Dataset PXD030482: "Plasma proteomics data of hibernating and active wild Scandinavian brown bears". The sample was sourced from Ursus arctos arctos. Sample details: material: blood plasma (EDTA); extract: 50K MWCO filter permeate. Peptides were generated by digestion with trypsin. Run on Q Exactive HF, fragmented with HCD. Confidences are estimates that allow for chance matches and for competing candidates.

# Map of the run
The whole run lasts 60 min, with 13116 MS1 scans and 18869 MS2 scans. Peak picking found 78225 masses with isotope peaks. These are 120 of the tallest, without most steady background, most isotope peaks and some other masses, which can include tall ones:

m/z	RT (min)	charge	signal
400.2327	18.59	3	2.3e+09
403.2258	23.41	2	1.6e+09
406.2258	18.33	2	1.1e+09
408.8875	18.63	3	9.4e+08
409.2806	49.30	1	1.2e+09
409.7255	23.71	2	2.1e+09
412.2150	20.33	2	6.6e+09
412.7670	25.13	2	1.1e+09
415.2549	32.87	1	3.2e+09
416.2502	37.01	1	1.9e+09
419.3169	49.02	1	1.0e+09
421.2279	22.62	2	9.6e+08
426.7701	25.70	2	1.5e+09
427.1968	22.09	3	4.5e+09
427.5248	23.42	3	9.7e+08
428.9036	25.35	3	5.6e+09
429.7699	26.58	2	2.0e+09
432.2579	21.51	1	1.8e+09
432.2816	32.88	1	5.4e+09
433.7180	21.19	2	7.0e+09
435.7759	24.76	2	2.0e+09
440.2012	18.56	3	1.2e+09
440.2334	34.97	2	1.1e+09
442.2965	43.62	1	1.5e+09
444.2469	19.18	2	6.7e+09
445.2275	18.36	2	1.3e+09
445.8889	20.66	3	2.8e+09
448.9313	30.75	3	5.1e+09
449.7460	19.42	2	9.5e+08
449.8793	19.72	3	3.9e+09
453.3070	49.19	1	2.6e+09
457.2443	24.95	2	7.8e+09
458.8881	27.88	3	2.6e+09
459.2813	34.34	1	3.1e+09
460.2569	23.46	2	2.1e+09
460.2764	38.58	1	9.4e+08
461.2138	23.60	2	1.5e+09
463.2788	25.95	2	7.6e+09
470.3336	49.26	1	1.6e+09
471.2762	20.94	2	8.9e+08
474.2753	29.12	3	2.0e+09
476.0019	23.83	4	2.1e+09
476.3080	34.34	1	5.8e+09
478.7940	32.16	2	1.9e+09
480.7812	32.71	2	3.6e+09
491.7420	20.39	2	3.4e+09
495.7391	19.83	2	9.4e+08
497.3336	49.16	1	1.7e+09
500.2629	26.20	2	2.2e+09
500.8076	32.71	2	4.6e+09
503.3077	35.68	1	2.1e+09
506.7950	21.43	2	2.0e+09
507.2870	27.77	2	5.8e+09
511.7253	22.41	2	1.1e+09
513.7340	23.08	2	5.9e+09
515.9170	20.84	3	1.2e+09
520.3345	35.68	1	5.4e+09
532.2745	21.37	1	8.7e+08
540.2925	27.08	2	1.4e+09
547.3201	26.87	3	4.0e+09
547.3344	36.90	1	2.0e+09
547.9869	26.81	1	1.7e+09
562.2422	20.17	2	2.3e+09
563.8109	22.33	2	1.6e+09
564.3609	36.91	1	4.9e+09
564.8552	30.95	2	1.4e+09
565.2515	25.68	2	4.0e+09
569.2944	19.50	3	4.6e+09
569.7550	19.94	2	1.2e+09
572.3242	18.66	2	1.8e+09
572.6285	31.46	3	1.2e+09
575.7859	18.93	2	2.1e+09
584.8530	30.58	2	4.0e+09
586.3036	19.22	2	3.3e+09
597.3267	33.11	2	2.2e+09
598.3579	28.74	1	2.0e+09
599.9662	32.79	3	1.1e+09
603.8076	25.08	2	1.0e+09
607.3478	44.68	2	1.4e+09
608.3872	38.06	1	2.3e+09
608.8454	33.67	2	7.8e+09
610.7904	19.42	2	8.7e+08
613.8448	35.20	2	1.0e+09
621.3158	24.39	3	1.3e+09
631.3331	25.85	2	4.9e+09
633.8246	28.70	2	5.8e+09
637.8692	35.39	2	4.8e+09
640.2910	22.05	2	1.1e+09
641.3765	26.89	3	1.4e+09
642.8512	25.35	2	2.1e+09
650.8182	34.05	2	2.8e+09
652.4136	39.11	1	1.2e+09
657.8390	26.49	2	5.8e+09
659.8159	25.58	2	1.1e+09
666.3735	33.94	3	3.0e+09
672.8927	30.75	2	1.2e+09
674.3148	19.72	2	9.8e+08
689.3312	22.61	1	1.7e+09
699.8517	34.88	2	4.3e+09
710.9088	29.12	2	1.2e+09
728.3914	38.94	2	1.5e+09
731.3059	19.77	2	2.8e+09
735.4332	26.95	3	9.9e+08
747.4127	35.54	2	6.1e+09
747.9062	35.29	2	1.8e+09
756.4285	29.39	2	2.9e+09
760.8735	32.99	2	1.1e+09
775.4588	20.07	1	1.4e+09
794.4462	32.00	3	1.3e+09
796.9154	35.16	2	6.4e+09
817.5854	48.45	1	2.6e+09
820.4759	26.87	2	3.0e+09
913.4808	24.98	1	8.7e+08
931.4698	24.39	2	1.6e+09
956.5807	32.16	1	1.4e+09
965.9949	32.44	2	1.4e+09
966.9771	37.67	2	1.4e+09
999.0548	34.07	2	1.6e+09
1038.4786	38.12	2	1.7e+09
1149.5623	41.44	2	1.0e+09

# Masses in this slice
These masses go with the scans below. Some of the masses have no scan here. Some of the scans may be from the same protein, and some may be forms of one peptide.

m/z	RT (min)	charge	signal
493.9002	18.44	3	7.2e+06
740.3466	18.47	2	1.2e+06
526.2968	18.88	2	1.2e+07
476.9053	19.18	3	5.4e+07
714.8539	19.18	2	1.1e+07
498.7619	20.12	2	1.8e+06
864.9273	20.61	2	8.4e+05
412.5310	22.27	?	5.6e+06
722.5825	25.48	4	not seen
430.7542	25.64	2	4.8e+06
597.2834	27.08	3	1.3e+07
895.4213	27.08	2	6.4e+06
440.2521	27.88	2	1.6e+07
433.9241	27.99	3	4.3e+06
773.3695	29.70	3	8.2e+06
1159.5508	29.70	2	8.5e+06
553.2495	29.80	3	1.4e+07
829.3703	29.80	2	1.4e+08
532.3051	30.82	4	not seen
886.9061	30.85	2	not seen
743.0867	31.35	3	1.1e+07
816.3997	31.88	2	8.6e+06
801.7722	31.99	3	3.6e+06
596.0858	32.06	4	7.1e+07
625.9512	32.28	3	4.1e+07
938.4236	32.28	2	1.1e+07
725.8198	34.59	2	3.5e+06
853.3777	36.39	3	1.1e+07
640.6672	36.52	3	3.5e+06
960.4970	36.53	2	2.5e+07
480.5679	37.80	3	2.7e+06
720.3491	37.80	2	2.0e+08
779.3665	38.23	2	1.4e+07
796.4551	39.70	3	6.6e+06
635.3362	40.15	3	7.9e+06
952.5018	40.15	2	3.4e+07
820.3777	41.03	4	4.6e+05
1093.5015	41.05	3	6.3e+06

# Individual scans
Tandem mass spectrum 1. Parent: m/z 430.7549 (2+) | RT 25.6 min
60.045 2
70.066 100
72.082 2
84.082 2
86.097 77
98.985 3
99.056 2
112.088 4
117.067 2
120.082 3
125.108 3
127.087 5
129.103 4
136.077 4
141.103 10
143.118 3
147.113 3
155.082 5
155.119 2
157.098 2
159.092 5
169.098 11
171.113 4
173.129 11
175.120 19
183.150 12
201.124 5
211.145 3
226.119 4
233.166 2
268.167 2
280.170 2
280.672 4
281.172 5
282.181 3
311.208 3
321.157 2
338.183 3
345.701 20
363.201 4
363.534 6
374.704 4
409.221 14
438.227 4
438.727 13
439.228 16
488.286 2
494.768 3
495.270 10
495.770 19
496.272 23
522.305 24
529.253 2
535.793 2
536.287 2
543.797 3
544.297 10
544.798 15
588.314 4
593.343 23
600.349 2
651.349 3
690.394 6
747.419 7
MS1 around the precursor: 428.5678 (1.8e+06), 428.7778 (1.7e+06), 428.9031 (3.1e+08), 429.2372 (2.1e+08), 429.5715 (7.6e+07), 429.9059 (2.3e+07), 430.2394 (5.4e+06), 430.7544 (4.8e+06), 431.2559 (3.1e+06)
Peak identities: 175.120 y1+ +R, 338.183 y2+ +Y, 409.221 y3+ +A, 522.305 y4+ +L, 593.343 y5+ +A, 690.394 y6+ +P, 345.701 y6++, 747.419 y7+ +G, 171.113 b2+ +LG, 268.167 b3+ +P, 321.157 y2-NH3+, 143.118 a2+, 127.087 int. GP-CO, 141.103 int. PA-CO, 155.082 int. GP, 169.098 int. PA, 226.119 int. GPA, 282.181 int. PAL, 70.066 imm. P, 86.097 imm. L/I, 112.088 imm. R-NH3, 136.077 imm. Y
Peptide call: LGPALAYR
Match confidence: confident, 99%
Next best: -
Source protein: Alpha-2-HS-glycoprotein (AHSG, A0A384D8Z2, Ursus maritimus)

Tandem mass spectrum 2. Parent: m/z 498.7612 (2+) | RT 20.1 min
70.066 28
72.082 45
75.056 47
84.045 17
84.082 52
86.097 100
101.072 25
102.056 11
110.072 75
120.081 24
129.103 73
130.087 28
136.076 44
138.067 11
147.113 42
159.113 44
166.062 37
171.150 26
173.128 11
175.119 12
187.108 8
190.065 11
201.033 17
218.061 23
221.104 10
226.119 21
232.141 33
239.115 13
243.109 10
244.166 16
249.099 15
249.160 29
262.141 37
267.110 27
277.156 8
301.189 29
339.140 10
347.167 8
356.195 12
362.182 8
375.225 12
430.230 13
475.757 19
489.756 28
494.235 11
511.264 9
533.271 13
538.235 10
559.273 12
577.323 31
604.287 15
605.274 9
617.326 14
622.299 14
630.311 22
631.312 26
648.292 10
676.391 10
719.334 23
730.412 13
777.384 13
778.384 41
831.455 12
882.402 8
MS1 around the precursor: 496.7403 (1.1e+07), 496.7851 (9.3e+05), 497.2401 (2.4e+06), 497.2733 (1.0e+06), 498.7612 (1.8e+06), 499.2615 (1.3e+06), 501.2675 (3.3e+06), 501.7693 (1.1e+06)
Peak identities: 147.113 y1+ +K, 262.141 y2+ +D, 375.225 y3+ +I, 617.326 y5+ +NQ, 730.412 y6+ +L, 831.455 y7+ +T, 166.062 b1+ +[Formyl]-H, 267.110 b2+ +T, 494.235 b4+ +LN, 622.299 b5+ +Q, 129.103 y1-H2O+, 130.087 y1-NH3+, 249.099 b2-H2O+, 362.182 b3-H2O+, 604.287 b5-H2O+, 605.274 b5-NH3+, 138.067 a1+, 239.115 a2+, 489.756 prec-H2O++, 356.195 int. LNQ, 84.045 imm. Q-NH3, 84.082 imm. K-NH3, 86.097 imm. L/I, 101.072 imm. Q, 110.072 imm. H
Peptide call: [Formyl]-HTLNQIDK
Match confidence: fairly confident, 90%
Next best: -
Source protein: Alpha-2-HS-glycoprotein (AHSG, A0A384D8Z2, Ursus maritimus)

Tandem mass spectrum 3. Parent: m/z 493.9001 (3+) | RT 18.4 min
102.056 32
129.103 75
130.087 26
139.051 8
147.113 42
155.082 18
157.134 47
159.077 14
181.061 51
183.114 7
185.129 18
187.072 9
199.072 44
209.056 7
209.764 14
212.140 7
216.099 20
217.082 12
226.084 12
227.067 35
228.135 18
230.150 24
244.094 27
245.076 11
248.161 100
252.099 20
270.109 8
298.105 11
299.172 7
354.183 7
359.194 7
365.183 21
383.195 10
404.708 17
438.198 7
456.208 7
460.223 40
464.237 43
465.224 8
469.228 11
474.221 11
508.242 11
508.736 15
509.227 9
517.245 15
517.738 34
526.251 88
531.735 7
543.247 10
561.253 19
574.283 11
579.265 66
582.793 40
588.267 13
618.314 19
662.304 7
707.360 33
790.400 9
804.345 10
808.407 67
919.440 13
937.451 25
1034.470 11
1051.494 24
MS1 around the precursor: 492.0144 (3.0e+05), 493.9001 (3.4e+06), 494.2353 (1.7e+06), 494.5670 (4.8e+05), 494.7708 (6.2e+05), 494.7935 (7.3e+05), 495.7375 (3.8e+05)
Peak identities: 147.113 y1+ +K, 248.161 y2+ +T, 464.237 y4+ +SE, 579.265 y5+ +D, 707.360 y6+ +K, 354.183 y6++, 808.407 y7+ +T, 404.708 y7++, 937.451 y8+ +E, 469.228 y8++, 1051.494 y9+ +N, 526.251 y9++, 582.793 y10++ +L, 618.314 y11++ +A, 245.076 b2+ +ED, 543.247 b5+ +ALN, 508.736 b9++, 129.103 y1-H2O+, 130.087 y1-NH3+, 230.150 y2-H2O+, 359.194 y3-H2O+, 561.253 y5-H2O+, 790.400 y7-H2O+, 919.440 y8-H2O+, 460.223 y8-H2O++, 1034.470 y9-NH3+, 517.245 y9-H2O++, 517.738 y9-NH3++, 574.283 y10-NH3++, 227.067 b2-H2O+, 298.105 b3-H2O+, 102.056 a1+, 217.082 a2+, 157.134 int. AL-CO, 159.077 int. DA-CO, 185.129 int. AL, 187.072 int. DA, 216.099 int. NE-CO, 226.084 int. NE-H2O, 228.135 int. LN, 244.094 int. NE, 299.172 int. ALN, 474.221 int. ETKD
Peptide call: EDALNETKDSETK
Match confidence: confident, 99%
Next best: -
Source protein: Clusterin (CLU, A0A8M1FGB0, Ursus maritimus)

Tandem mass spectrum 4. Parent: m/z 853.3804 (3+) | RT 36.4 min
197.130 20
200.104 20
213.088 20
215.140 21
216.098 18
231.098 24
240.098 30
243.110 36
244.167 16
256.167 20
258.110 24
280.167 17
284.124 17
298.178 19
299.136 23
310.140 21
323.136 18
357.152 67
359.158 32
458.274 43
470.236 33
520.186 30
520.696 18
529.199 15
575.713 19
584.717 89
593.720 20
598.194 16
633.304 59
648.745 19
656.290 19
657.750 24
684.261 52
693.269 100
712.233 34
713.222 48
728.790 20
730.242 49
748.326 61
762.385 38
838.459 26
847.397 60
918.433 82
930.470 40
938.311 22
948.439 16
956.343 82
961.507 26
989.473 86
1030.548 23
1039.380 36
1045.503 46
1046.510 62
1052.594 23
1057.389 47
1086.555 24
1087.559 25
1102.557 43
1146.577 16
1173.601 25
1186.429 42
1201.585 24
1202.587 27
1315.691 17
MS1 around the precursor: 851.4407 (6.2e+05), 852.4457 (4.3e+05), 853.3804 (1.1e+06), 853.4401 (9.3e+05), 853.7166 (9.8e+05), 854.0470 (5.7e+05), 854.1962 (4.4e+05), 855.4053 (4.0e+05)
Peak identities: 243.110 y2+ +SH, 357.152 y3+ +N, 470.236 y4+ +I, 633.304 y5+ +Y, 748.326 y6+ +D, 847.397 y7+ +V, 918.433 y8+ +A, 989.473 y9+ +A, 1102.557 y10+ +L, 1173.601 y11+ +A, 730.242 b6+, 956.343 b8+ +PE, 1057.389 b9+ +T, 1186.429 b10+ +E, 323.136 b3-NH3+, 598.194 b5-NH3+, 712.233 b6-H2O+, 713.222 b6-NH3+, 1039.380 b9-H2O+, 200.104 int. QA, 213.088 int. DP, 231.098 int. ET, 240.098 int. EQ-H2O, 256.167 int. AAL, 258.110 int. EQ, 359.158 int. TEQ, 656.290 int. PETEQA
Peptide call: QPNC[Carbamidomethyl]DDPETEQAALAAVDYINSH
Match confidence: confident, 98%
Next best: -
Source protein: Alpha-2-HS-glycoprotein (AHSG, A0A384D8Z2, Ursus maritimus)

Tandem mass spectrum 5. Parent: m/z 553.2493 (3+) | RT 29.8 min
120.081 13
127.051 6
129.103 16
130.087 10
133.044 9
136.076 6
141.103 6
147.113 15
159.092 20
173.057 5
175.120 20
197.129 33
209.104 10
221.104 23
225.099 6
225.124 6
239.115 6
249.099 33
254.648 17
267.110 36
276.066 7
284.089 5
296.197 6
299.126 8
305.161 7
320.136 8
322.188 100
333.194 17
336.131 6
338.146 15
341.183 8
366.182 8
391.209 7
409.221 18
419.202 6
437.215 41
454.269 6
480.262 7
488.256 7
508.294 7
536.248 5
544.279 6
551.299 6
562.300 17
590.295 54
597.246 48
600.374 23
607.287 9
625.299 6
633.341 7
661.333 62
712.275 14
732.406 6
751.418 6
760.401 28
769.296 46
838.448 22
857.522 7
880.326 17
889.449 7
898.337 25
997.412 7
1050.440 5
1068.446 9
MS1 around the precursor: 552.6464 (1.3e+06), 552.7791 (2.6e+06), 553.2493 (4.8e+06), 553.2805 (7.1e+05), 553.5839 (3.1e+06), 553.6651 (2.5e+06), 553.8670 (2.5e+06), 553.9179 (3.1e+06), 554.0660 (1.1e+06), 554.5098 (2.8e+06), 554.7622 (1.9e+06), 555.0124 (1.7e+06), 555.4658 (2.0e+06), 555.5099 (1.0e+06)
Peak identities: 175.120 y1+ +R, 322.188 y2+ +F, 437.215 y3+ +D, 597.246 y4+ +C[Carbamidomethyl], 299.126 y4++, 712.275 y5+ +D, 769.296 y6+ +G, 898.337 y7+ +E, 997.412 y8+ +V, 1068.446 y9+ +A, 225.124 b2+ +[Gln->pyro-Glu]-QL, 590.295 b5+ +VEH, 661.333 b6+ +A, 760.401 b7+ +V, 889.449 b8+ +E, 305.161 y2-NH3+, 419.202 y3-H2O+, 880.326 y7-H2O+, 1050.440 y9-H2O+, 197.129 a2+, 296.197 a3+, 562.300 a5+, 633.341 a6+, 732.406 a7+, 173.057 int. GD, 209.104 int. HA, 276.066 int. DC[Carbamidomethyl], 320.136 int. EHA-H2O, 338.146 int. EHA, 366.182 int. VEH, 120.081 imm. F, 133.044 imm. C(cam)
Peptide call: [Gln->pyro-Glu]-QLVEHAVEGDC[Carbamidomethyl]DFR
Match confidence: confident, 99%
Next best: -
Source protein: Alpha-2-HS-glycoprotein (AHSG, A0A384D8Z2, Ursus maritimus)
Likely interfering peptide: EHSSLAFWK (2+, m/z 552.78): 147.113 y1+, 267.110 b2+, 333.194 y2+, 480.262 y3+, 551.299 y4+, 625.299 b6+, 751.418 y6+, 838.448 y7+

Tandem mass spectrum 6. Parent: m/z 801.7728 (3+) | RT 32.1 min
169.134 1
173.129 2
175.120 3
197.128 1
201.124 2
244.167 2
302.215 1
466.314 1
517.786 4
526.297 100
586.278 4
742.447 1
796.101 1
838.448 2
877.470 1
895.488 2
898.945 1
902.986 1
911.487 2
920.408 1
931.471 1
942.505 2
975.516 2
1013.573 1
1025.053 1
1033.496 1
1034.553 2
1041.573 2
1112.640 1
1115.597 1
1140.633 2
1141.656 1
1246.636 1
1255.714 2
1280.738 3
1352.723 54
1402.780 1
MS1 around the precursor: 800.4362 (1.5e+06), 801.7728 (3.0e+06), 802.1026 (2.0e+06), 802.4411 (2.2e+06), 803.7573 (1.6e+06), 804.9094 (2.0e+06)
Peak identities: none
Peptide call: no reliable match

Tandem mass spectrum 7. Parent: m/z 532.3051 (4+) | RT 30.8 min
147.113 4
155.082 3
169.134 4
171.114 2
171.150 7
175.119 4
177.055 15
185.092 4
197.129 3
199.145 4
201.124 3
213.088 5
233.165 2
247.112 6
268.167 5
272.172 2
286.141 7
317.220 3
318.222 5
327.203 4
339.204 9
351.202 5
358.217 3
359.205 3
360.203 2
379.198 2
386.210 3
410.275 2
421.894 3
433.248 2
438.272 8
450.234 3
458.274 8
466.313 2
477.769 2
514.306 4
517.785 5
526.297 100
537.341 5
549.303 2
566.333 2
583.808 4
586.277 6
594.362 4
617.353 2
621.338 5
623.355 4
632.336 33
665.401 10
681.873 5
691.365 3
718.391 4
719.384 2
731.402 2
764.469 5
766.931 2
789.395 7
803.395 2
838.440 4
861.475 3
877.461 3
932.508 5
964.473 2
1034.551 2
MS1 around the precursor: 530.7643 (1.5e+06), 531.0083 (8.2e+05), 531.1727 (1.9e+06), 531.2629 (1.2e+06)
Peak identities: 175.119 y1+ +R, 586.277 y5+, 477.769 y8++ +VLR, 526.297 y9++ +P, 351.202 y9+++, 583.808 y10++ +D, 632.336 y11++ +P, 421.894 y11+++, 681.873 y12++ +V, 731.402 y13++ +V, 766.931 y14++ +A, 199.145 b2+ +VV, 327.203 b3+ +Q, 594.362 b6+ +PGI, 665.401 b7+ +A, 764.469 b8+ +V, 838.440 y7-NH3+, 1034.551 y9-NH3+, 517.785 y9-NH3++, 171.150 a2+, 155.082 int. PG, 169.134 int. VP-CO, 171.114 int. GI, 185.092 int. PD-CO, 197.129 int. VP, 213.088 int. PD, 268.167 int. PGI, 339.204 int. PGIA, 438.272 int. PGIAV, 466.313 int. PVLR, 537.341 int. PGIAVV
Peptide call: VVQPGIAVVPDPVLRPC[Carbamidomethyl]PGR
Match confidence: confident, 99%
Next best: -
Source protein: Alpha-2-HS-glycoprotein (AHSG, A0A384D8Z2, Ursus maritimus)

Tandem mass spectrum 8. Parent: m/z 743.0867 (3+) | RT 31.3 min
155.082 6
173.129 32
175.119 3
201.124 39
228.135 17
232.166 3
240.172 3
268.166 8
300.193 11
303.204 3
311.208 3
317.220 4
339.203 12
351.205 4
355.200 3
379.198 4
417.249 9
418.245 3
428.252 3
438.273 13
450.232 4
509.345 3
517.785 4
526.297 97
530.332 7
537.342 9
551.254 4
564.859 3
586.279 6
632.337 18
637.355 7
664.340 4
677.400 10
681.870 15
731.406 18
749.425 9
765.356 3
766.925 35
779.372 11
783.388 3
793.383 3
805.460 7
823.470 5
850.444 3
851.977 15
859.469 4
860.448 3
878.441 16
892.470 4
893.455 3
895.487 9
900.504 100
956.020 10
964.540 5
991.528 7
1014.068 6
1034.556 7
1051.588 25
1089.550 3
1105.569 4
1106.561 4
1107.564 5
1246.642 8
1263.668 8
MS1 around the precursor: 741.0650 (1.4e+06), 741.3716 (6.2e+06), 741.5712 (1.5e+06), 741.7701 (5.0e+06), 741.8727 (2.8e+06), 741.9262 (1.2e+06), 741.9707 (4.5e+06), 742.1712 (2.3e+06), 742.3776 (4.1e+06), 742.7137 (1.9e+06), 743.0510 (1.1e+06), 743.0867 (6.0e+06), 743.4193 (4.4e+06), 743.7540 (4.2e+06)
Against scan 7, this peptide measures about 101.05 Da heavier. Recurring here: scan 7's y1+, y5+, y9++, y11++, y12++, y13++ and y14++. Moved by the same mass: that scan's b2+ to 300.193 (b3+ here), b3+ to 428.252 (b4+ here).
Peak identities: 175.119 y1+ +R, 586.279 y5+, 1051.588 y9+, 526.297 y9++, 1263.668 y11+ +PD, 632.337 y11++, 681.870 y12++ +V, 731.406 y13++ +V, 766.925 y14++ +A, 823.470 y15++ +I, 851.977 y16++ +G, 900.504 y17++ +P, 964.540 y18++ +Q, 1014.068 y19++ +V, 201.124 b2+ +TV, 300.193 b3+ +V, 428.252 b4+ +Q, 1034.556 y9-NH3+, 517.785 y9-NH3++, 1246.642 y11-NH3+, 956.020 y18-NH3++, 677.400 b7-H2O+, 749.425 b8-NH3+, 173.129 a2+, 155.082 int. PG, 228.135 int. VQ, 268.166 int. PGI, 339.203 int. PGIA, 438.273 int. PGIAV, 537.342 int. PGIAVV
Peptide call: TVVQPGIAVVPDPVLRPC[Carbamidomethyl]PGR
Match confidence: confident, 99%
Next best: -
Source protein: Alpha-2-HS-glycoprotein (AHSG, A0A384D8Z2, Ursus maritimus)

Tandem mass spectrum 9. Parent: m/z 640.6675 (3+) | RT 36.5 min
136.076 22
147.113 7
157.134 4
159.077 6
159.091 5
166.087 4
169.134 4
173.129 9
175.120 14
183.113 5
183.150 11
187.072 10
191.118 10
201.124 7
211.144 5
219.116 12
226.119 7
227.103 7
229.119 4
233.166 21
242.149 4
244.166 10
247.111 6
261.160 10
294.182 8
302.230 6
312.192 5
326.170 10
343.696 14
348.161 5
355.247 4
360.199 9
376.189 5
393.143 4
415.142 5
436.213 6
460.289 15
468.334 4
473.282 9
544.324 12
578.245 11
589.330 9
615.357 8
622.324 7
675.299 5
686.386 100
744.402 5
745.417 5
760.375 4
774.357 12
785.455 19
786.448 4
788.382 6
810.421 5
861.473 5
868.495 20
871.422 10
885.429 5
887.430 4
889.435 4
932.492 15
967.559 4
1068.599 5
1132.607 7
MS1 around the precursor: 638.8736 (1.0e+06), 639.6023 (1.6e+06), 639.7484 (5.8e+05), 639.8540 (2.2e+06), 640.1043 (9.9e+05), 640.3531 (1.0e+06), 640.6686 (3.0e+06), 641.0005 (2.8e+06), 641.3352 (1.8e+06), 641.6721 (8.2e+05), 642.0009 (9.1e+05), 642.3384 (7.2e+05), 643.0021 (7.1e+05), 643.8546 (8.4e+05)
Peak identities: 175.120 y1+ +R, 460.289 y4+ +VVS, 589.330 y5+ +E, 686.386 y6+ +P, 343.696 y6++, 785.455 y7+ +V, 932.492 y8+ +M[Oxidation], 1132.607 y10+ +TV, 261.160 b2+ +LF, 376.189 b3+ +D, 578.245 b5+ +SD, 675.299 b6+ +P, 788.382 b7+ +I, 889.435 b8+ +T, 868.495 y8-CH4SO+, 967.559 y9-CH4SO+, 871.422 b8-H2O+, 233.166 a2+, 173.129 int. TV-CO, 183.113 int. TV-H2O, 183.150 int. PI-CO, 201.124 int. TV, 211.144 int. PI, 219.116 int. VM[Oxidation]-CO, 227.103 int. PE, 229.119 int. EV, 247.111 int. VM[Oxidation], 294.182 int. PIT-H2O, 312.192 int. PIT, 326.170 int. DPI, 348.161 int. TVM[Oxidation]
Peptide call: LFDSDPITVM[Oxidation]VPEVVSR
Match confidence: confident, 99%
Next best: -
Source protein: Clusterin (CLU, A0A8M1FGB0, Ursus maritimus)

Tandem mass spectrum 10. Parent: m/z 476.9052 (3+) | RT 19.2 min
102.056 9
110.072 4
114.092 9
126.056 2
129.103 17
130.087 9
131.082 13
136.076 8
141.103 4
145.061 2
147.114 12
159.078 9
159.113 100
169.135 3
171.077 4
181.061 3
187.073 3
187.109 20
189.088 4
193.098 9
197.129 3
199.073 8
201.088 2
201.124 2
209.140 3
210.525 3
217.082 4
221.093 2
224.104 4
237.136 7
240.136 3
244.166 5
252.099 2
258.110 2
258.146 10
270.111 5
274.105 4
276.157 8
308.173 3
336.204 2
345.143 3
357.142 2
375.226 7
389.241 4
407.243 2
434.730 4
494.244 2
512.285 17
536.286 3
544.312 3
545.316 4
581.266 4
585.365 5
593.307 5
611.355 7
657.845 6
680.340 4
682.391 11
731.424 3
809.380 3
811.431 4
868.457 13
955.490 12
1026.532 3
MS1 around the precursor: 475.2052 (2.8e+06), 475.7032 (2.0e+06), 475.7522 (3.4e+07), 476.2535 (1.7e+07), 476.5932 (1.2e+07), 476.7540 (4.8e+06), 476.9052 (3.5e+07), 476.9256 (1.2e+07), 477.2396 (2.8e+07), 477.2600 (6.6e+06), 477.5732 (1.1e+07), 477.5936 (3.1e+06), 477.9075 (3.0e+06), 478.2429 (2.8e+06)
Peak identities: 147.114 y1+ +K, 276.157 y2+ +E, 375.226 y3+ +V, 512.285 y4+ +H, 611.355 y5+ +V, 682.391 y6+ +A, 811.431 y7+ +E, 868.457 y8+ +G, 434.730 y8++, 955.490 y9+ +S, 1026.532 y10+ +A, 187.109 b2+ +SV, 129.103 y1-H2O+, 130.087 y1-NH3+, 258.146 y2-H2O+, 159.113 a2+, 131.082 int. SA-CO, 145.061 int. SG, 159.078 int. SA, 187.073 int. GE, 189.088 int. ES-CO, 199.073 int. ES-H2O, 201.088 int. EA, 209.140 int. VH-CO, 217.082 int. ES, 237.136 int. VH, 258.110 int. GEA, 274.105 int. SGE, 308.173 int. AVH, 336.204 int. VHV, 345.143 int. ASGE, 407.243 int. AVHV, 102.056 imm. E, 110.072 imm. H
Peptide call: SVESASGEAVHVEK
Match confidence: confident, 99%
Next best: -
Source protein: Alpha-2-HS-glycoprotein (AHSG, A0A384D8Z2, Ursus maritimus)

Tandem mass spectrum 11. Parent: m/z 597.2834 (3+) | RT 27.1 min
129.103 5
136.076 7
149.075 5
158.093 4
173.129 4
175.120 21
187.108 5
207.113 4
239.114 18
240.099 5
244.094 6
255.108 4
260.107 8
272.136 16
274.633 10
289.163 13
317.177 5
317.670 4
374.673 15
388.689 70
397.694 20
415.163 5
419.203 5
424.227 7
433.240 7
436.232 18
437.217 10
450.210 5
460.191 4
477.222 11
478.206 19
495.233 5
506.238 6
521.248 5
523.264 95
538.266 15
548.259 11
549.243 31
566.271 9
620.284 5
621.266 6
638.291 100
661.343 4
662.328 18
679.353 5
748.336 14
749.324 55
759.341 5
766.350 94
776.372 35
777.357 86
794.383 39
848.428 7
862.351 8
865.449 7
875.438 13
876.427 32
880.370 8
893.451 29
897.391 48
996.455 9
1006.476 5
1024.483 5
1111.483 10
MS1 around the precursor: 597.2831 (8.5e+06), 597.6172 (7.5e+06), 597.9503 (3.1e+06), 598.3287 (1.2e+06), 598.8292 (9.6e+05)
Peak identities: 175.120 y1+ +R, 289.163 y2+ +N, 436.232 y3+ +F, 523.264 y4+ +S, 638.291 y5+ +D, 766.350 y6+ +Q, 897.391 y7+ +M, 996.455 y8+ +V, 1111.483 y9+ +D, 495.233 b4+, 566.271 b5+ +A, 679.353 b6+ +L, 794.383 b7+ +D, 397.694 b7++, 893.451 b8+ +V, 1024.483 b9+ +M, 158.093 y1-NH3+, 272.136 y2-NH3+, 419.203 y3-NH3+, 506.238 y4-NH3+, 620.284 y5-H2O+, 621.266 y5-NH3+, 748.336 y6-H2O+, 749.324 y6-NH3+, 374.673 y6-H2O++, 880.370 y7-NH3+, 239.114 b2-H2O+, 240.099 b2-NH3+, 477.222 b4-H2O+, 478.206 b4-NH3+, 548.259 b5-H2O+, 549.243 b5-NH3+, 274.633 b5-H2O++, 661.343 b6-H2O+, 662.328 b6-NH3+, 776.372 b7-H2O+, 777.357 b7-NH3+, 388.689 b7-H2O++, 875.438 b8-H2O+, 876.427 b8-NH3+, 1006.476 b9-H2O+, 865.449 a8+, 244.094 int. QD, 260.107 int. MQ, 437.217 int. HALD
Peptide call: QQTHALDVMQDSFNR
Match confidence: confident, 99%
Next best: -
Source protein: Clusterin (CLU, A0A8M1FGB0, Ursus maritimus)

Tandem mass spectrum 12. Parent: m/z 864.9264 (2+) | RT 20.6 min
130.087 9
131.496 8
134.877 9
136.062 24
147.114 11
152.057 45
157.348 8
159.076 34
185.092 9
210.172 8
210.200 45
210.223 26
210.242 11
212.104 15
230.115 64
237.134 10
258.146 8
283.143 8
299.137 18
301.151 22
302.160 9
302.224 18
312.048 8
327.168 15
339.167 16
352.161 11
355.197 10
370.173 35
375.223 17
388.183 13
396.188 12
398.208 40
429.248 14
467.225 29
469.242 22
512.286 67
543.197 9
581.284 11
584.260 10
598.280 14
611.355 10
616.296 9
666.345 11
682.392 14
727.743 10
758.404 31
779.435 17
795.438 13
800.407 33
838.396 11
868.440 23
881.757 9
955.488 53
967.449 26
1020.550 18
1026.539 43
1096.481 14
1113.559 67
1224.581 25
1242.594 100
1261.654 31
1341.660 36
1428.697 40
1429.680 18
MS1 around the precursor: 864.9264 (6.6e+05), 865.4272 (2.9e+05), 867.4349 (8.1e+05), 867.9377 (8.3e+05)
Compared with scan 10, this peptide measures about 300.14 Da heavier. The peaks in common include scan 10's y1+, y3+, y4+, y5+, y6+, y8+, y9+ and y10+.
Peak identities: 147.114 y1+ +K, 375.223 y3+ +VE, 512.286 y4+ +H, 611.355 y5+ +V, 682.392 y6+ +A, 868.440 y8+ +GE, 955.488 y9+ +S, 1026.539 y10+ +A, 1113.559 y11+ +S, 1242.594 y12+ +E, 1341.660 y13+ +V, 1428.697 y14+ +S, 159.076 b2+ +TG, 230.115 b3+ +A, 301.151 b4+ +A, 388.183 b5+ +S, 616.296 b7+ +VE, 130.087 y1-NH3+, 258.146 y2-H2O+, 1224.581 y12-H2O+, 212.104 b3-H2O+, 283.143 b4-H2O+, 370.173 b5-H2O+, 469.242 b6-H2O+, 598.280 b7-H2O+, 237.134 int. VH
Peptide call: TGAASVESASGEAVHVEK
Match confidence: confident, 99%
Next best: -
Source protein: Alpha-2-HS-glycoprotein (AHSG, A0A384D8Z2, Ursus maritimus)

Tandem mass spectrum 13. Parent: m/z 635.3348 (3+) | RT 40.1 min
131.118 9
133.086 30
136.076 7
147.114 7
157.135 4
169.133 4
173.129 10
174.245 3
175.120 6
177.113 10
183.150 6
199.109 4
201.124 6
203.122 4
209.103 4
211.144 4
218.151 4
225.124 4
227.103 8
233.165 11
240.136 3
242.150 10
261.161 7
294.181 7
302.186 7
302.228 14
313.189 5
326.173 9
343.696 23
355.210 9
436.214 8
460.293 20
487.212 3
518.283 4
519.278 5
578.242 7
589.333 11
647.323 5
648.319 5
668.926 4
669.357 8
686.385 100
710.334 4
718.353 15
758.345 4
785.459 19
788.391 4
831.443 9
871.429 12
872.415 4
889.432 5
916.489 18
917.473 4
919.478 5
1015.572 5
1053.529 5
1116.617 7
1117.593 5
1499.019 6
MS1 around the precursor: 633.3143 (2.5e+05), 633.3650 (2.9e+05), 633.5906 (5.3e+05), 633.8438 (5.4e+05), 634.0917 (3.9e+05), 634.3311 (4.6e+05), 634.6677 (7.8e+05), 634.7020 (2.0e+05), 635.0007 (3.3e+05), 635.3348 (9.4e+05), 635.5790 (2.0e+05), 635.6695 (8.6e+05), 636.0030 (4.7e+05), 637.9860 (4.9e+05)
Against scan 9, the neutral mass is about 16.00 Da lighter. The peaks in common include scan 9's b7+, b8+, y1+, y4+, y5+, y6+, y6++ and y7+. Shifted by that mass: scan 9's y8+ to 916.489, y10+ to 1116.617.
Peak identities: 175.120 y1+ +R, 460.293 y4+ +VVS, 589.333 y5+ +E, 686.385 y6+ +P, 343.696 y6++, 785.459 y7+ +V, 916.489 y8+ +M, 1015.572 y9+ +V, 1116.617 y10+ +T, 261.161 b2+ +LF, 578.242 b5+ +DSD, 788.391 b7+ +PI, 889.432 b8+ +T, 669.357 y6-NH3+, 871.429 b8-H2O+, 233.165 a2+, 173.129 int. TV-CO, 183.150 int. PI-CO, 199.109 int. PE-CO, 201.124 int. TV, 211.144 int. PI, 227.103 int. PE, 326.173 int. DPI
Peptide call: LFDSDPITVMVPEVVSR
Match confidence: confident, 99%
Next best: -
Source protein: Clusterin (CLU, A0A8M1FGB0, Ursus maritimus)
Likely interfering peptide: LQALKEDGGASLAEYHAK (3+, m/z 634.34): 147.114 y1+, 218.151 y2+, 242.150 b2+, 313.189 b3+, 355.210 y3+, 647.323 y5+, 718.353 y6+, 831.443 y7+

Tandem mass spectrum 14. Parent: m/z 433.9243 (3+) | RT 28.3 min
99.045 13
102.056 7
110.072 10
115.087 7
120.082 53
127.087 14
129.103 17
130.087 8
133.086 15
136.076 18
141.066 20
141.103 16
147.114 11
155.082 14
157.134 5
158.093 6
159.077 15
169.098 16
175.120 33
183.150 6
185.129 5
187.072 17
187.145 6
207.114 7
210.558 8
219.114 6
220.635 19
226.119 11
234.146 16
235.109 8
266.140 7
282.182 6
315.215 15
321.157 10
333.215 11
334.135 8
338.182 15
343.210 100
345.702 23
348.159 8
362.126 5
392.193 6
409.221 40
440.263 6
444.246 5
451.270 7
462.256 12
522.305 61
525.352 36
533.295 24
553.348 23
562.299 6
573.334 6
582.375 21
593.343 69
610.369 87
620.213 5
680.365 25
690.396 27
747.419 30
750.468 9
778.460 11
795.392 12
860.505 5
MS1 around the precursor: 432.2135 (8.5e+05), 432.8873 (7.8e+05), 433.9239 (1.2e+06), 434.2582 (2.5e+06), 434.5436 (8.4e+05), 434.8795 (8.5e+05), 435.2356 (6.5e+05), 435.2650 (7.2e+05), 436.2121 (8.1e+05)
Relative to scan 1, this peptide measures about 439.26 Da heavier. Recurring here: scan 1's y1+, y2+, y3+, y4+, y5+, y6+, y6++ and y7+. Shifted by that mass: scan 1's b2+ to 610.369 (b6+ here).
Peak identities: 175.120 y1+ +R, 338.182 y2+ +Y, 409.221 y3+ +A, 522.305 y4+ +L, 593.343 y5+ +A, 690.396 y6+ +P, 345.702 y6++, 747.419 y7+ +G, 860.505 y8+ +L, 343.210 b3+ +RSV, 440.263 b4+ +P, 220.635 b4++, 553.348 b5+ +L, 610.369 b6+ +G, 778.460 b8+ +PA, 158.093 y1-NH3+, 321.157 y2-NH3+, 392.193 y3-NH3+, 315.215 a3+, 525.352 a5+, 582.375 a6+, 750.468 a8+, 127.087 int. GP-CO, 141.103 int. PA-CO, 155.082 int. GP, 157.134 int. AL-CO, 169.098 int. PA, 185.129 int. AL, 207.114 int. AY-CO, 226.119 int. GPA, 235.109 int. AY, 282.182 int. PAL, 136.076 imm. Y
Peptide call: RSVPLGPALAYR
Match confidence: confident, 99%
Next best: -
Source protein: Alpha-2-HS-glycoprotein (AHSG, A0A384D8Z2, Ursus maritimus)

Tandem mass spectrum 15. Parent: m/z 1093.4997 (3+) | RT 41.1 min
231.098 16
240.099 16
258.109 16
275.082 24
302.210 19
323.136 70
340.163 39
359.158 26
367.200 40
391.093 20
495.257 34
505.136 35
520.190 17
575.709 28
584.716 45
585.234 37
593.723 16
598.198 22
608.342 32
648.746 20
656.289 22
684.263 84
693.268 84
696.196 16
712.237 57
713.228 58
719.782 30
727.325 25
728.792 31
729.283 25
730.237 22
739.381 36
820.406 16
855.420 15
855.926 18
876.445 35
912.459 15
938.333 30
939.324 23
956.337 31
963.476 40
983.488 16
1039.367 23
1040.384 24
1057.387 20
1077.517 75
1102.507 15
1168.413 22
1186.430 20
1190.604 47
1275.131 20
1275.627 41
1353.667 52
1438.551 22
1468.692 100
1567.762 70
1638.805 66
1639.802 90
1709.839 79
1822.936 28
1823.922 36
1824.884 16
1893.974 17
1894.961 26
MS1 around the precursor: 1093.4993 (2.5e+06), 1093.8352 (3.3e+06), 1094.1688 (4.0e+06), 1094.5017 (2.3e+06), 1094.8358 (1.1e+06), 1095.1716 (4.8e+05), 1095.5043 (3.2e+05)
Against scan 4, this peptide measures about 720.36 Da heavier. Shared peaks include scan 4's b8+, b9+ and b10+. Moved by the same mass: that scan's y2+ to 963.476 (y8+ here), y3+ to 1077.517 (y9+ here), y4+ to 1190.604 (y10+ here), y5+ to 1353.667 (y11+ here), y6+ to 1468.692 (y12+ here).
Peak identities: 367.200 y3+ +GYK, 495.257 y4+ +Q, 608.342 y5+ +L, 739.381 y6+ +M, 876.445 y7+ +H, 963.476 y8+ +S, 1077.517 y9+ +N, 1190.604 y10+ +I, 1353.667 y11+ +Y, 1468.692 y12+ +D, 1567.762 y13+ +V, 1638.805 y14+ +A, 1709.839 y15+ +A, 855.420 y15++, 1822.936 y16+ +L, 1893.974 y17+ +A, 1275.131 y23++, 340.163 b3+ +QPN, 956.337 b8+, 1057.387 b9+ +T, 1186.430 b10+ +E, 323.136 b3-NH3+, 598.198 b5-NH3+, 712.237 b6-H2O+, 713.228 b6-NH3+, 938.333 b8-H2O+, 939.324 b8-NH3+, 1039.367 b9-H2O+, 1168.413 b10-H2O+, 1438.551 b13-H2O+, 231.098 int. ET, 240.099 int. EQ-H2O, 258.109 int. EQ, 275.082 int. NC[Carbamidomethyl], 359.158 int. TEQ, 391.093 int. C[Carbamidomethyl]DD, 505.136 int. NC[Carbamidomethyl]DD, 656.289 int. PETEQA, 855.926 y15++ 13C, 1275.627 y23++ 13C, 1639.802 y14+ 13C
Peptide call: QPNC[Carbamidomethyl]DDPETEQAALAAVDYINSHMLQGYK
Match confidence: confident, 99%
Next best: -
Source protein: Alpha-2-HS-glycoprotein (AHSG, A0A384D8Z2, Ursus maritimus)

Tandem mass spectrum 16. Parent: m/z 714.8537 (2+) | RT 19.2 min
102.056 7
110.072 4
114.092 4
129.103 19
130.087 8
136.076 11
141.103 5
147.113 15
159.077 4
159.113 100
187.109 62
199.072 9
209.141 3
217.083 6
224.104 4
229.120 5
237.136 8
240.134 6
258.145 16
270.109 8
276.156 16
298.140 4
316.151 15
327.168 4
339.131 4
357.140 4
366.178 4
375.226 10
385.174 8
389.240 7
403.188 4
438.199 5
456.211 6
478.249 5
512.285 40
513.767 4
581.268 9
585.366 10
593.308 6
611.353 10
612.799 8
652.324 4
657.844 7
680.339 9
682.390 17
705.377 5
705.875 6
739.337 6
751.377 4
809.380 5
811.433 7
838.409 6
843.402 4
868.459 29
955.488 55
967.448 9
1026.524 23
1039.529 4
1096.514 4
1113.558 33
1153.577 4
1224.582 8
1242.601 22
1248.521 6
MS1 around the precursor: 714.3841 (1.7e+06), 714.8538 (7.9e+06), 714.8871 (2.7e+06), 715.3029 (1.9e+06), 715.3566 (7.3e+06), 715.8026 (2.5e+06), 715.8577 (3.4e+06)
Same neutral mass as scan 10, in a different charge state and at about the same time. Shared peaks include that scan's y3+, y4+, y5+, y6+, y7+, y8+, y9+ and y10+.
Peak identities: 147.113 y1+ +K, 276.156 y2+ +E, 375.226 y3+ +V, 512.285 y4+ +H, 611.353 y5+ +V, 682.390 y6+ +A, 811.433 y7+ +E, 868.459 y8+ +G, 955.488 y9+ +S, 478.249 y9++, 1026.524 y10+ +A, 513.767 y10++, 1113.558 y11+ +S, 1242.601 y12+ +E, 187.109 b2+ +SV, 316.151 b3+ +E, 403.188 b4+ +S, 129.103 y1-H2O+, 130.087 y1-NH3+, 258.145 y2-H2O+, 1224.582 y12-H2O+, 612.799 y12-H2O++, 298.140 b3-H2O+, 385.174 b4-H2O+, 456.211 b5-H2O+, 159.113 a2+, 159.077 int. SA, 199.072 int. ES-H2O, 209.141 int. VH-CO, 217.083 int. ES, 229.120 int. VE, 237.136 int. VH, 366.178 int. HVE, 102.056 imm. E, 110.072 imm. H
Peptide call: SVESASGEAVHVEK
Match confidence: confident, 99%
Next best: -
Source protein: Alpha-2-HS-glycoprotein (AHSG, A0A384D8Z2, Ursus maritimus)

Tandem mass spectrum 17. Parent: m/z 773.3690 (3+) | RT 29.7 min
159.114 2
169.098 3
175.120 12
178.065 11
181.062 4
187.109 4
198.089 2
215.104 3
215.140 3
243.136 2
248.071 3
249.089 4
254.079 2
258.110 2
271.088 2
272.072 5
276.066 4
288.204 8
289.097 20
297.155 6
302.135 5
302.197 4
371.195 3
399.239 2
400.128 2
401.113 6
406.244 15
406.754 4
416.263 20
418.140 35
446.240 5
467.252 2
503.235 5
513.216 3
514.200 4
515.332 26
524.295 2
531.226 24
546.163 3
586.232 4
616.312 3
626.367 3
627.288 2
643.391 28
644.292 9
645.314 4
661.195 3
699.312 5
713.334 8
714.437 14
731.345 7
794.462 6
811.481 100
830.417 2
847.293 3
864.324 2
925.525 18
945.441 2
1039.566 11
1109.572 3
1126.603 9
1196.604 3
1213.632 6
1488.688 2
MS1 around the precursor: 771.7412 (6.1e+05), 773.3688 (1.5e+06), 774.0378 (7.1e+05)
Peak identities: 175.120 y1+ +R, 288.204 y2+ +L, 416.263 y3+ +Q, 515.332 y4+ +V, 643.391 y5+ +Q, 811.481 y7+ +PA, 406.244 y7++, 925.525 y8+ +N, 1039.566 y9+ +N, 1126.603 y10+ +S, 1213.632 y11+ +S, 1488.688 y13+ +DC[Carbamidomethyl], 289.097 b2+ +C[Carbamidomethyl]Q, 418.140 b3+ +E, 531.226 b4+ +I, 731.345 b6+ +LS, 830.417 b7+ +V, 945.441 b8+ +D, 399.239 y3-NH3+, 626.367 y5-NH3+, 794.462 y7-NH3+, 1109.572 y10-NH3+, 1196.604 y11-NH3+, 271.088 b2-H2O+, 272.072 b2-NH3+, 400.128 b3-H2O+, 401.113 b3-NH3+, 513.216 b4-H2O+, 514.200 b4-NH3+, 627.288 b5-NH3+, 713.334 b6-H2O+, 159.114 int. SV-CO, 169.098 int. PA, 187.109 int. SV, 215.104 int. VD, 215.140 int. EI-CO, 243.136 int. EI, 248.071 int. C[Carbamidomethyl]S, 258.110 int. QE, 276.066 int. DC[Carbamidomethyl], 297.155 int. PAQ, 302.135 int. SVD, 371.195 int. QEI
Peptide call: C[Carbamidomethyl]QEILSVDC[Carbamidomethyl]SSNNPAQVQLR
Match confidence: confident, 99%
Next best: -
Source protein: Clusterin (CLU, A0A8M1FGB0, Ursus maritimus)

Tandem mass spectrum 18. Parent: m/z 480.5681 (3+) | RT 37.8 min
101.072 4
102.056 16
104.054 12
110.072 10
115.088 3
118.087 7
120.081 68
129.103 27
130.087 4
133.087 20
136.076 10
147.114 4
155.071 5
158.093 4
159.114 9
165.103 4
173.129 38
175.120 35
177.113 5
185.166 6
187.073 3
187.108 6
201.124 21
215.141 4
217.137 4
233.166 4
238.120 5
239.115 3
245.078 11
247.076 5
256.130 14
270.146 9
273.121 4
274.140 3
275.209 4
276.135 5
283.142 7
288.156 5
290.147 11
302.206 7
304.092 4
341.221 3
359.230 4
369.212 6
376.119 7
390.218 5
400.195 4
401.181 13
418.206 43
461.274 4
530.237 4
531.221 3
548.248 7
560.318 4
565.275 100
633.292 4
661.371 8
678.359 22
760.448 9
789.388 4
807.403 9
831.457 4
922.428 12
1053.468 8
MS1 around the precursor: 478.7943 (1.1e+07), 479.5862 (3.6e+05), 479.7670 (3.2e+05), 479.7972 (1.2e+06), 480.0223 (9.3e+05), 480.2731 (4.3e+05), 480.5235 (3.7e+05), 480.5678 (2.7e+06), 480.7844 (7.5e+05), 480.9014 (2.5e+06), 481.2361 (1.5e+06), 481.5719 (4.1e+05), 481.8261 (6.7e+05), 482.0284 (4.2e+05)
Peak identities: 175.120 y1+ +R, 290.147 y2+ +D, 418.206 y3+ +Q, 565.275 y4+ +F, 283.142 y4++, 678.359 y5+ +L, 807.403 y6+ +E, 922.428 y7+ +D, 1053.468 y8+ +M, 187.108 b2+ +VS, 274.140 b3+ +S, 633.292 b6+ +IMD, 158.093 y1-NH3+, 273.121 y2-NH3+, 400.195 y3-H2O+, 401.181 y3-NH3+, 548.248 y4-NH3+, 789.388 y6-H2O+, 256.130 b3-H2O+, 369.212 b4-H2O+, 159.114 a2+, 173.129 int. SI-CO, 201.124 int. SI, 245.078 int. DE, 247.076 int. MD, 270.146 int. SSI-H2O, 276.135 int. FQ, 288.156 int. SSI, 376.119 int. MDE, 101.072 imm. Q, 102.056 imm. E, 104.054 imm. M, 120.081 imm. F
Peptide call: VSSIMDELFQDR
Match confidence: confident, 99%
Next best: -
Source protein: Clusterin (CLU, A0A8M1FGB0, Ursus maritimus)

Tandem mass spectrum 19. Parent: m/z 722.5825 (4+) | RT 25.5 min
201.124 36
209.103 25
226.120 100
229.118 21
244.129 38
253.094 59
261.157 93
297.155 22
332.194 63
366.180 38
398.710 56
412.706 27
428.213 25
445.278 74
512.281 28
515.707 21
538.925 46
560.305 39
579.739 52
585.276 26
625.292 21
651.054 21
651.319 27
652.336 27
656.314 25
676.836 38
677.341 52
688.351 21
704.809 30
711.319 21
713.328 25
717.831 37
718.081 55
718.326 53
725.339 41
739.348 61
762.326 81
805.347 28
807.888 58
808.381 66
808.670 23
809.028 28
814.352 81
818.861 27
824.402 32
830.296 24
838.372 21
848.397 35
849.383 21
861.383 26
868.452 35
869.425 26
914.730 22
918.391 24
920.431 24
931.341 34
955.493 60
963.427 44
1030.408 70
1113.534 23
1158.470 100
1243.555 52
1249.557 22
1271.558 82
Peak identities: none
Peptide call: not identified

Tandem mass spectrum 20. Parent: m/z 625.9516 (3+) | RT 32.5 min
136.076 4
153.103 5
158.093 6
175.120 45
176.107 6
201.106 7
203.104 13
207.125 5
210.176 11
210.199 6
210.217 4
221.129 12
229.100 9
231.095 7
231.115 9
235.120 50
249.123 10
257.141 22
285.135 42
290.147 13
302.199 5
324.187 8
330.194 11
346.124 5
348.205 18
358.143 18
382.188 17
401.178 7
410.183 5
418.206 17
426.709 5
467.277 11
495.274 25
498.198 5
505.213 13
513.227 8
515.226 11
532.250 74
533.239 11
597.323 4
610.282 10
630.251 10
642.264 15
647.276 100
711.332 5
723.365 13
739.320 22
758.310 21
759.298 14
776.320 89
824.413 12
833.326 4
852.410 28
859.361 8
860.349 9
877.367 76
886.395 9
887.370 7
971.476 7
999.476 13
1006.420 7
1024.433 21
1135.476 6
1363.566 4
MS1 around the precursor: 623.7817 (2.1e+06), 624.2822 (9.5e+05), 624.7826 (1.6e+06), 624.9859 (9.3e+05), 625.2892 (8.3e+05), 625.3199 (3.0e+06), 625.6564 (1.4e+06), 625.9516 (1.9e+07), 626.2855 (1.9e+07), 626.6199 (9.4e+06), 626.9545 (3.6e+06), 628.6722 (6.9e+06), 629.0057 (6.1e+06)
Peak identities: 175.120 y1+ +R, 290.147 y2+ +D, 418.206 y3+ +Q, 532.250 y4+ +N, 647.276 y5+ +D, 776.320 y6+ +E, 877.367 y7+ +T, 1024.433 y8+ +F, 348.205 b3+ +LPH, 495.274 b4+ +F, 723.365 b6+ +PM, 852.410 b7+ +E, 426.709 b7++, 999.476 b8+ +F, 158.093 y1-NH3+, 401.178 y3-NH3+, 515.226 y4-NH3+, 630.251 y5-NH3+, 758.310 y6-H2O+, 759.298 y6-NH3+, 859.361 y7-H2O+, 860.349 y7-NH3+, 1006.420 y8-H2O+, 1135.476 y9-H2O+, 1363.566 y11-H2O+, 330.194 b3-H2O+, 467.277 a4+, 824.413 a7+, 201.106 int. PM-CO, 207.125 int. PH-CO, 221.129 int. FT-CO, 229.100 int. PM, 231.115 int. FT-H2O, 235.120 int. PH, 249.123 int. FT, 257.141 int. HF-CO, 285.135 int. HF, 346.124 int. TED, 358.143 int. PME, 382.188 int. PHF, 505.213 int. FPME, 513.227 int. HFPM, 610.282 int. PHFPM, 739.320 int. PHFPME
Peptide call: LPHFPMEFTEDNQDR
Match confidence: confident, 99%
Next best: -
Source protein: Clusterin (CLU, A0A8M1FGB0, Ursus maritimus)

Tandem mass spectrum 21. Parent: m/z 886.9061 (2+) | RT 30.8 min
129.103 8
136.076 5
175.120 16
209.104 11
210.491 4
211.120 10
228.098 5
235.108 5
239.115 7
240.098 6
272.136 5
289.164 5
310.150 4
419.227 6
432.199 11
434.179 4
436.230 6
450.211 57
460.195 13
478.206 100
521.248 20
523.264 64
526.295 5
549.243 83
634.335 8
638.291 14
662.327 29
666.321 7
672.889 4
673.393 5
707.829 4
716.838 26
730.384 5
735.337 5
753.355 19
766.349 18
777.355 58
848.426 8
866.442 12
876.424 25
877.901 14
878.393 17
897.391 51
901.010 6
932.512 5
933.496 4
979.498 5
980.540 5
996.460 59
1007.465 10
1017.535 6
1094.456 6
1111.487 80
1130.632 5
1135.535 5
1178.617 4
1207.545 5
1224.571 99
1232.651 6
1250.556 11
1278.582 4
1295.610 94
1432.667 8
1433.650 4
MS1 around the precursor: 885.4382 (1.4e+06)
Relative to scan 11, this peptide measures about 17.03 Da lighter. Shared peaks include that scan's y2+, y3+, y4+, y5+, y6+, y7+, y8+ and y9+. Shifted by that mass: scan 11's b4+ to 478.206, b5+ to 549.243, b6+ to 662.327, b7+ to 777.355, b8+ to 876.424.
Peak identities: 175.120 y1+ +R, 289.164 y2+ +N, 436.230 y3+ +F, 523.264 y4+ +S, 638.291 y5+ +D, 766.349 y6+ +Q, 897.391 y7+ +M, 996.460 y8+ +V, 1111.487 y9+ +D, 1224.571 y10+ +L, 1295.610 y11+ +A, 1432.667 y12+ +H, 716.838 y12++, 240.098 b2+ +[Gln->pyro-Glu]-QQ, 478.206 b4+ +TH, 549.243 b5+ +A, 662.327 b6+ +L, 777.355 b7+ +D, 876.424 b8+ +V, 1007.465 b9+ +M, 1250.556 b11+ +QD, 272.136 y2-NH3+, 1094.456 y9-NH3+, 1207.545 y10-NH3+, 1278.582 y11-NH3+, 707.829 y12-H2O++, 460.195 b4-H2O+, 450.211 a4+, 521.248 a5+, 634.335 a6+, 848.426 a8+, 877.901 prec-H2O++, 878.393 prec-NH3++, 209.104 int. HA, 211.120 int. TH-CO, 235.108 int. SF, 239.115 int. TH, 310.150 int. THA
Peptide call: [Gln->pyro-Glu]-QQTHALDVMQDSFNR
Match confidence: confident, 99%
Next best: -
Source protein: Clusterin (CLU, A0A8M1FGB0, Ursus maritimus)

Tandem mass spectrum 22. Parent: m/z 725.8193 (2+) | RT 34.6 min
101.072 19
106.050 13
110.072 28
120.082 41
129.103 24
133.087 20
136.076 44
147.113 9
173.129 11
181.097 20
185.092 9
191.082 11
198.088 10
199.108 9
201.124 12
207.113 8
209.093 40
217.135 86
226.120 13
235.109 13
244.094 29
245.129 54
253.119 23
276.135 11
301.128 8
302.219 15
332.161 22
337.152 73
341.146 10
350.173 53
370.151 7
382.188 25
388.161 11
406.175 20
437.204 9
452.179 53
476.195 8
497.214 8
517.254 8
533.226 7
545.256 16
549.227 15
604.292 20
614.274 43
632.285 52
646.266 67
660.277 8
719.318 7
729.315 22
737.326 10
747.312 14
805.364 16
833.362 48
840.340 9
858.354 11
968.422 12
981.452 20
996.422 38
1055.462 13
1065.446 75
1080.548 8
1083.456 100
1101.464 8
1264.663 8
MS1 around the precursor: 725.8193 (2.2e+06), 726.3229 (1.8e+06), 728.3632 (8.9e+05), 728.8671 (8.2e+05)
Peak identities: 106.050 y1+ +S, 253.119 y2+ +F, 350.173 y3+ +P, 437.204 y4+ +S, 737.326 y6+ +HY, 981.452 y8+ +PF, 1101.464 b9+, 235.109 y2-H2O+, 332.161 y3-H2O+, 719.318 y6-H2O+, 209.093 b2-H2O+, 337.152 b3-H2O+, 452.179 b4-H2O+, 549.227 b5-H2O+, 833.362 b7-H2O+, 996.422 b8-H2O+, 1083.456 b9-H2O+, 199.108 a2+, 185.092 int. SP, 217.135 int. PF-CO, 226.120 int. PQ, 244.094 int. QD, 245.129 int. PF, 301.128 int. HY, 341.146 int. PQD, 370.151 int. HYS-H2O, 382.188 int. PFH, 388.161 int. HYS, 497.214 int. DPFH, 632.285 int. PFHYS, 101.072 imm. Q, 110.072 imm. H, 120.082 imm. F, 136.076 imm. Y
Peptide call: EPQDPFHYSPFS
Match confidence: confident, 99%
Next best: -
Source protein: Clusterin (CLU, A0A8M1FGB0, Ursus maritimus)

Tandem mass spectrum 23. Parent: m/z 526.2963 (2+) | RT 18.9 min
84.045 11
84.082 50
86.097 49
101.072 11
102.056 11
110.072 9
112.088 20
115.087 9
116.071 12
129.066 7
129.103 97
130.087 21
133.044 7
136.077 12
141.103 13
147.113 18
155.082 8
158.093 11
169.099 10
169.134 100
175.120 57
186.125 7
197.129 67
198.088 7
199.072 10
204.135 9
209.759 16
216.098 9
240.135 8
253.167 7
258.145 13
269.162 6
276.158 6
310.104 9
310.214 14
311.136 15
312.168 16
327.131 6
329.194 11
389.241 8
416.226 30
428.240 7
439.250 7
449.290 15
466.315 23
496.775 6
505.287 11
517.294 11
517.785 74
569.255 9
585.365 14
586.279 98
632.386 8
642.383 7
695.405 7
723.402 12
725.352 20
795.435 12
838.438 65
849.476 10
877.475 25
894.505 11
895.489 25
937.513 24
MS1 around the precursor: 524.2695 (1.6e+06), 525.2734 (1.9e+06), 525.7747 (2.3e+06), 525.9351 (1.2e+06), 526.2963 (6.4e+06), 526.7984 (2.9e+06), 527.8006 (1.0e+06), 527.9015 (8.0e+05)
Peak identities: 175.120 y1+ +R, 329.194 y3+ +PG, 586.279 y5+ +PC[Carbamidomethyl], 428.240 y7++ +LR, 197.129 b2+ +PV, 310.214 b3+ +L, 466.315 b4+ +R, 723.402 b6+ +PC[Carbamidomethyl], 877.475 b8+ +PG, 158.093 y1-NH3+, 312.168 y3-NH3+, 569.255 y5-NH3+, 725.352 y6-NH3+, 838.438 y7-NH3+, 937.513 y8-NH3+, 449.290 b4-NH3+, 169.134 a2+, 695.405 a6+, 849.476 a8+, 517.294 prec-H2O++, 517.785 prec-NH3++, 155.082 int. PG, 86.097 imm. L/I, 112.088 imm. R-NH3, 133.044 imm. C(cam)
Peptide call: PVLRPC[Carbamidomethyl]PGR
Match confidence: confident, 98%
Next best: -
Source protein: Alpha-2-HS-glycoprotein (AHSG, A0A384D8Z2, Ursus maritimus)

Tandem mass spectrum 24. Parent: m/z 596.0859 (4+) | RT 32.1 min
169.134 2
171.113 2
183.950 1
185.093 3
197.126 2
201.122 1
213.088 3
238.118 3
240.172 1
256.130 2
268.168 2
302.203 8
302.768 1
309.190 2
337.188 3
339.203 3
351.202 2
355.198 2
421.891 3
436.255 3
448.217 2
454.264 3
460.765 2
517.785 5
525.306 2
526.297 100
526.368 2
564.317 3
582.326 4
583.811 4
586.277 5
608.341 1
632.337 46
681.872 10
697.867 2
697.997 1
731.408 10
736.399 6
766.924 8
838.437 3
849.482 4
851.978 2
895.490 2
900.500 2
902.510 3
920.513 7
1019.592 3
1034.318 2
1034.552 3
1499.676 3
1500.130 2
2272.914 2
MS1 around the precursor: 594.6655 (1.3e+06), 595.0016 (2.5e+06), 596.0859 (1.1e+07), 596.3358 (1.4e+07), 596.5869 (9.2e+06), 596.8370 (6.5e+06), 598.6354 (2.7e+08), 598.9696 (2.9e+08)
Against scan 8, the neutral mass is about 154.08 Da heavier. Shared peaks include scan 8's y5+, y9++, y11++, y12++, y13++, y14++, y16++ and y17++. Shifted by that mass: scan 8's b2+ to 355.198 (b4+ here), b3+ to 454.264 (b5+ here), b4+ to 582.326 (b6+ here).
Peak identities: 586.277 y5+, 526.297 y9++, 351.202 y9+++, 583.811 y10++ +D, 632.337 y11++ +P, 421.891 y11+++, 681.872 y12++ +V, 731.408 y13++ +V, 766.924 y14++ +A, 851.978 y16++ +GI, 900.500 y17++ +P, 256.130 b3+ +GPT, 355.198 b4+ +V, 454.264 b5+ +V, 582.326 b6+ +Q, 736.399 b8+ +PG, 849.482 b9+ +I, 920.513 b10+ +A, 1019.592 b11+ +V, 838.437 y7-NH3+, 1034.552 y9-NH3+, 517.785 y9-NH3++, 238.118 b3-H2O+, 337.188 b4-H2O+, 436.255 b5-H2O+, 564.317 b6-H2O+, 902.510 b10-H2O+, 171.113 int. GI, 185.093 int. PD-CO, 201.122 int. TV, 213.088 int. PD, 268.168 int. PGI, 339.203 int. PGIA, 525.306 int. PTVVQ
Peptide call: GPTVVQPGIAVVPDPVLRPC[Carbamidomethyl]PGR
Match confidence: confident, 99%
Next best: -
Source protein: Alpha-2-HS-glycoprotein (AHSG, A0A384D8Z2, Ursus maritimus)

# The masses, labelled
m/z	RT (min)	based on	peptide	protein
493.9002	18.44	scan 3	EDALNETKDSETK	CLU
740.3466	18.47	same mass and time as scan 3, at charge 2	EDALNETKDSETK	CLU
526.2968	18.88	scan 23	PVLRPC[Carbamidomethyl]PGR	AHSG
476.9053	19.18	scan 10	SVESASGEAVHVEK	AHSG
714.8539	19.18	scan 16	SVESASGEAVHVEK	AHSG
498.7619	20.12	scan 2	[Formyl]-HTLNQIDK	AHSG
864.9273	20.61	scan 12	TGAASVESASGEAVHVEK	AHSG
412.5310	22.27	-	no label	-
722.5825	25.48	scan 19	no label	-
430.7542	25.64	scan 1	LGPALAYR	AHSG
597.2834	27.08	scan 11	QQTHALDVMQDSFNR	CLU
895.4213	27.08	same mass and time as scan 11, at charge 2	QQTHALDVMQDSFNR	CLU
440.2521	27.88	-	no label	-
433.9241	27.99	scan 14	RSVPLGPALAYR	AHSG
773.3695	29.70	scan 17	C[Carbamidomethyl]QEILSVDC[Carbamidomethyl]SSNNPAQVQLR	CLU
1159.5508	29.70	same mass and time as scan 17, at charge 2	C[Carbamidomethyl]QEILSVDC[Carbamidomethyl]SSNNPAQVQLR	CLU
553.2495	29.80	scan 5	[Gln->pyro-Glu]-QLVEHAVEGDC[Carbamidomethyl]DFR	AHSG
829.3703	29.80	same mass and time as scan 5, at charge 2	[Gln->pyro-Glu]-QLVEHAVEGDC[Carbamidomethyl]DFR	AHSG
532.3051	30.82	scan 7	VVQPGIAVVPDPVLRPC[Carbamidomethyl]PGR	AHSG
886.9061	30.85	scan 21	[Gln->pyro-Glu]-QQTHALDVMQDSFNR	CLU
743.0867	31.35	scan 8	TVVQPGIAVVPDPVLRPC[Carbamidomethyl]PGR	AHSG
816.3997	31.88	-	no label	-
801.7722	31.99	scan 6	no label	-
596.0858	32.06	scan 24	GPTVVQPGIAVVPDPVLRPC[Carbamidomethyl]PGR	AHSG
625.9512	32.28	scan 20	LPHFPMEFTEDNQDR	CLU
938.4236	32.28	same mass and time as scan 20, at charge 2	LPHFPMEFTEDNQDR	CLU
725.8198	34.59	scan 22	EPQDPFHYSPFS	CLU
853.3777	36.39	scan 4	QPNC[Carbamidomethyl]DDPETEQAALAAVDYINSH	AHSG
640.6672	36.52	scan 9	LFDSDPITVM[Oxidation]VPEVVSR	CLU
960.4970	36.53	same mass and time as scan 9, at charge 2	LFDSDPITVM[Oxidation]VPEVVSR	CLU
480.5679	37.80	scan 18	VSSIMDELFQDR	CLU
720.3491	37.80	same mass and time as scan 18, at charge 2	VSSIMDELFQDR	CLU
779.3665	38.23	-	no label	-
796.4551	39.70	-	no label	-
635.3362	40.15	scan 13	LFDSDPITVMVPEVVSR	CLU
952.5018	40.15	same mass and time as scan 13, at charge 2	LFDSDPITVMVPEVVSR	CLU
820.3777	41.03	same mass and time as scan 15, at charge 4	QPNC[Carbamidomethyl]DDPETEQAALAAVDYINSHMLQGYK	AHSG
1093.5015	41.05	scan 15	QPNC[Carbamidomethyl]DDPETEQAALAAVDYINSHMLQGYK	AHSG

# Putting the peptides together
- Scans 1, 2, 4, 5, 7, 8, 10, 12, 14, 15, 16, 23 and 24: 12 peptides of Alpha-2-HS-glycoprotein (AHSG, A0A384D8Z2, Ursus maritimus). These scans cover residues 17-65, 104-117 and 318-358 of its 364 residues.
- Scans 3, 9, 11, 13, 17, 18, 20, 21 and 22: 7 peptides of Clusterin (CLU, A0A8M1FGB0, Ursus maritimus). These scans cover residues 111-123, 197-223, 228-239, 294-308, 331-350 and 435-451 of its 475 residues.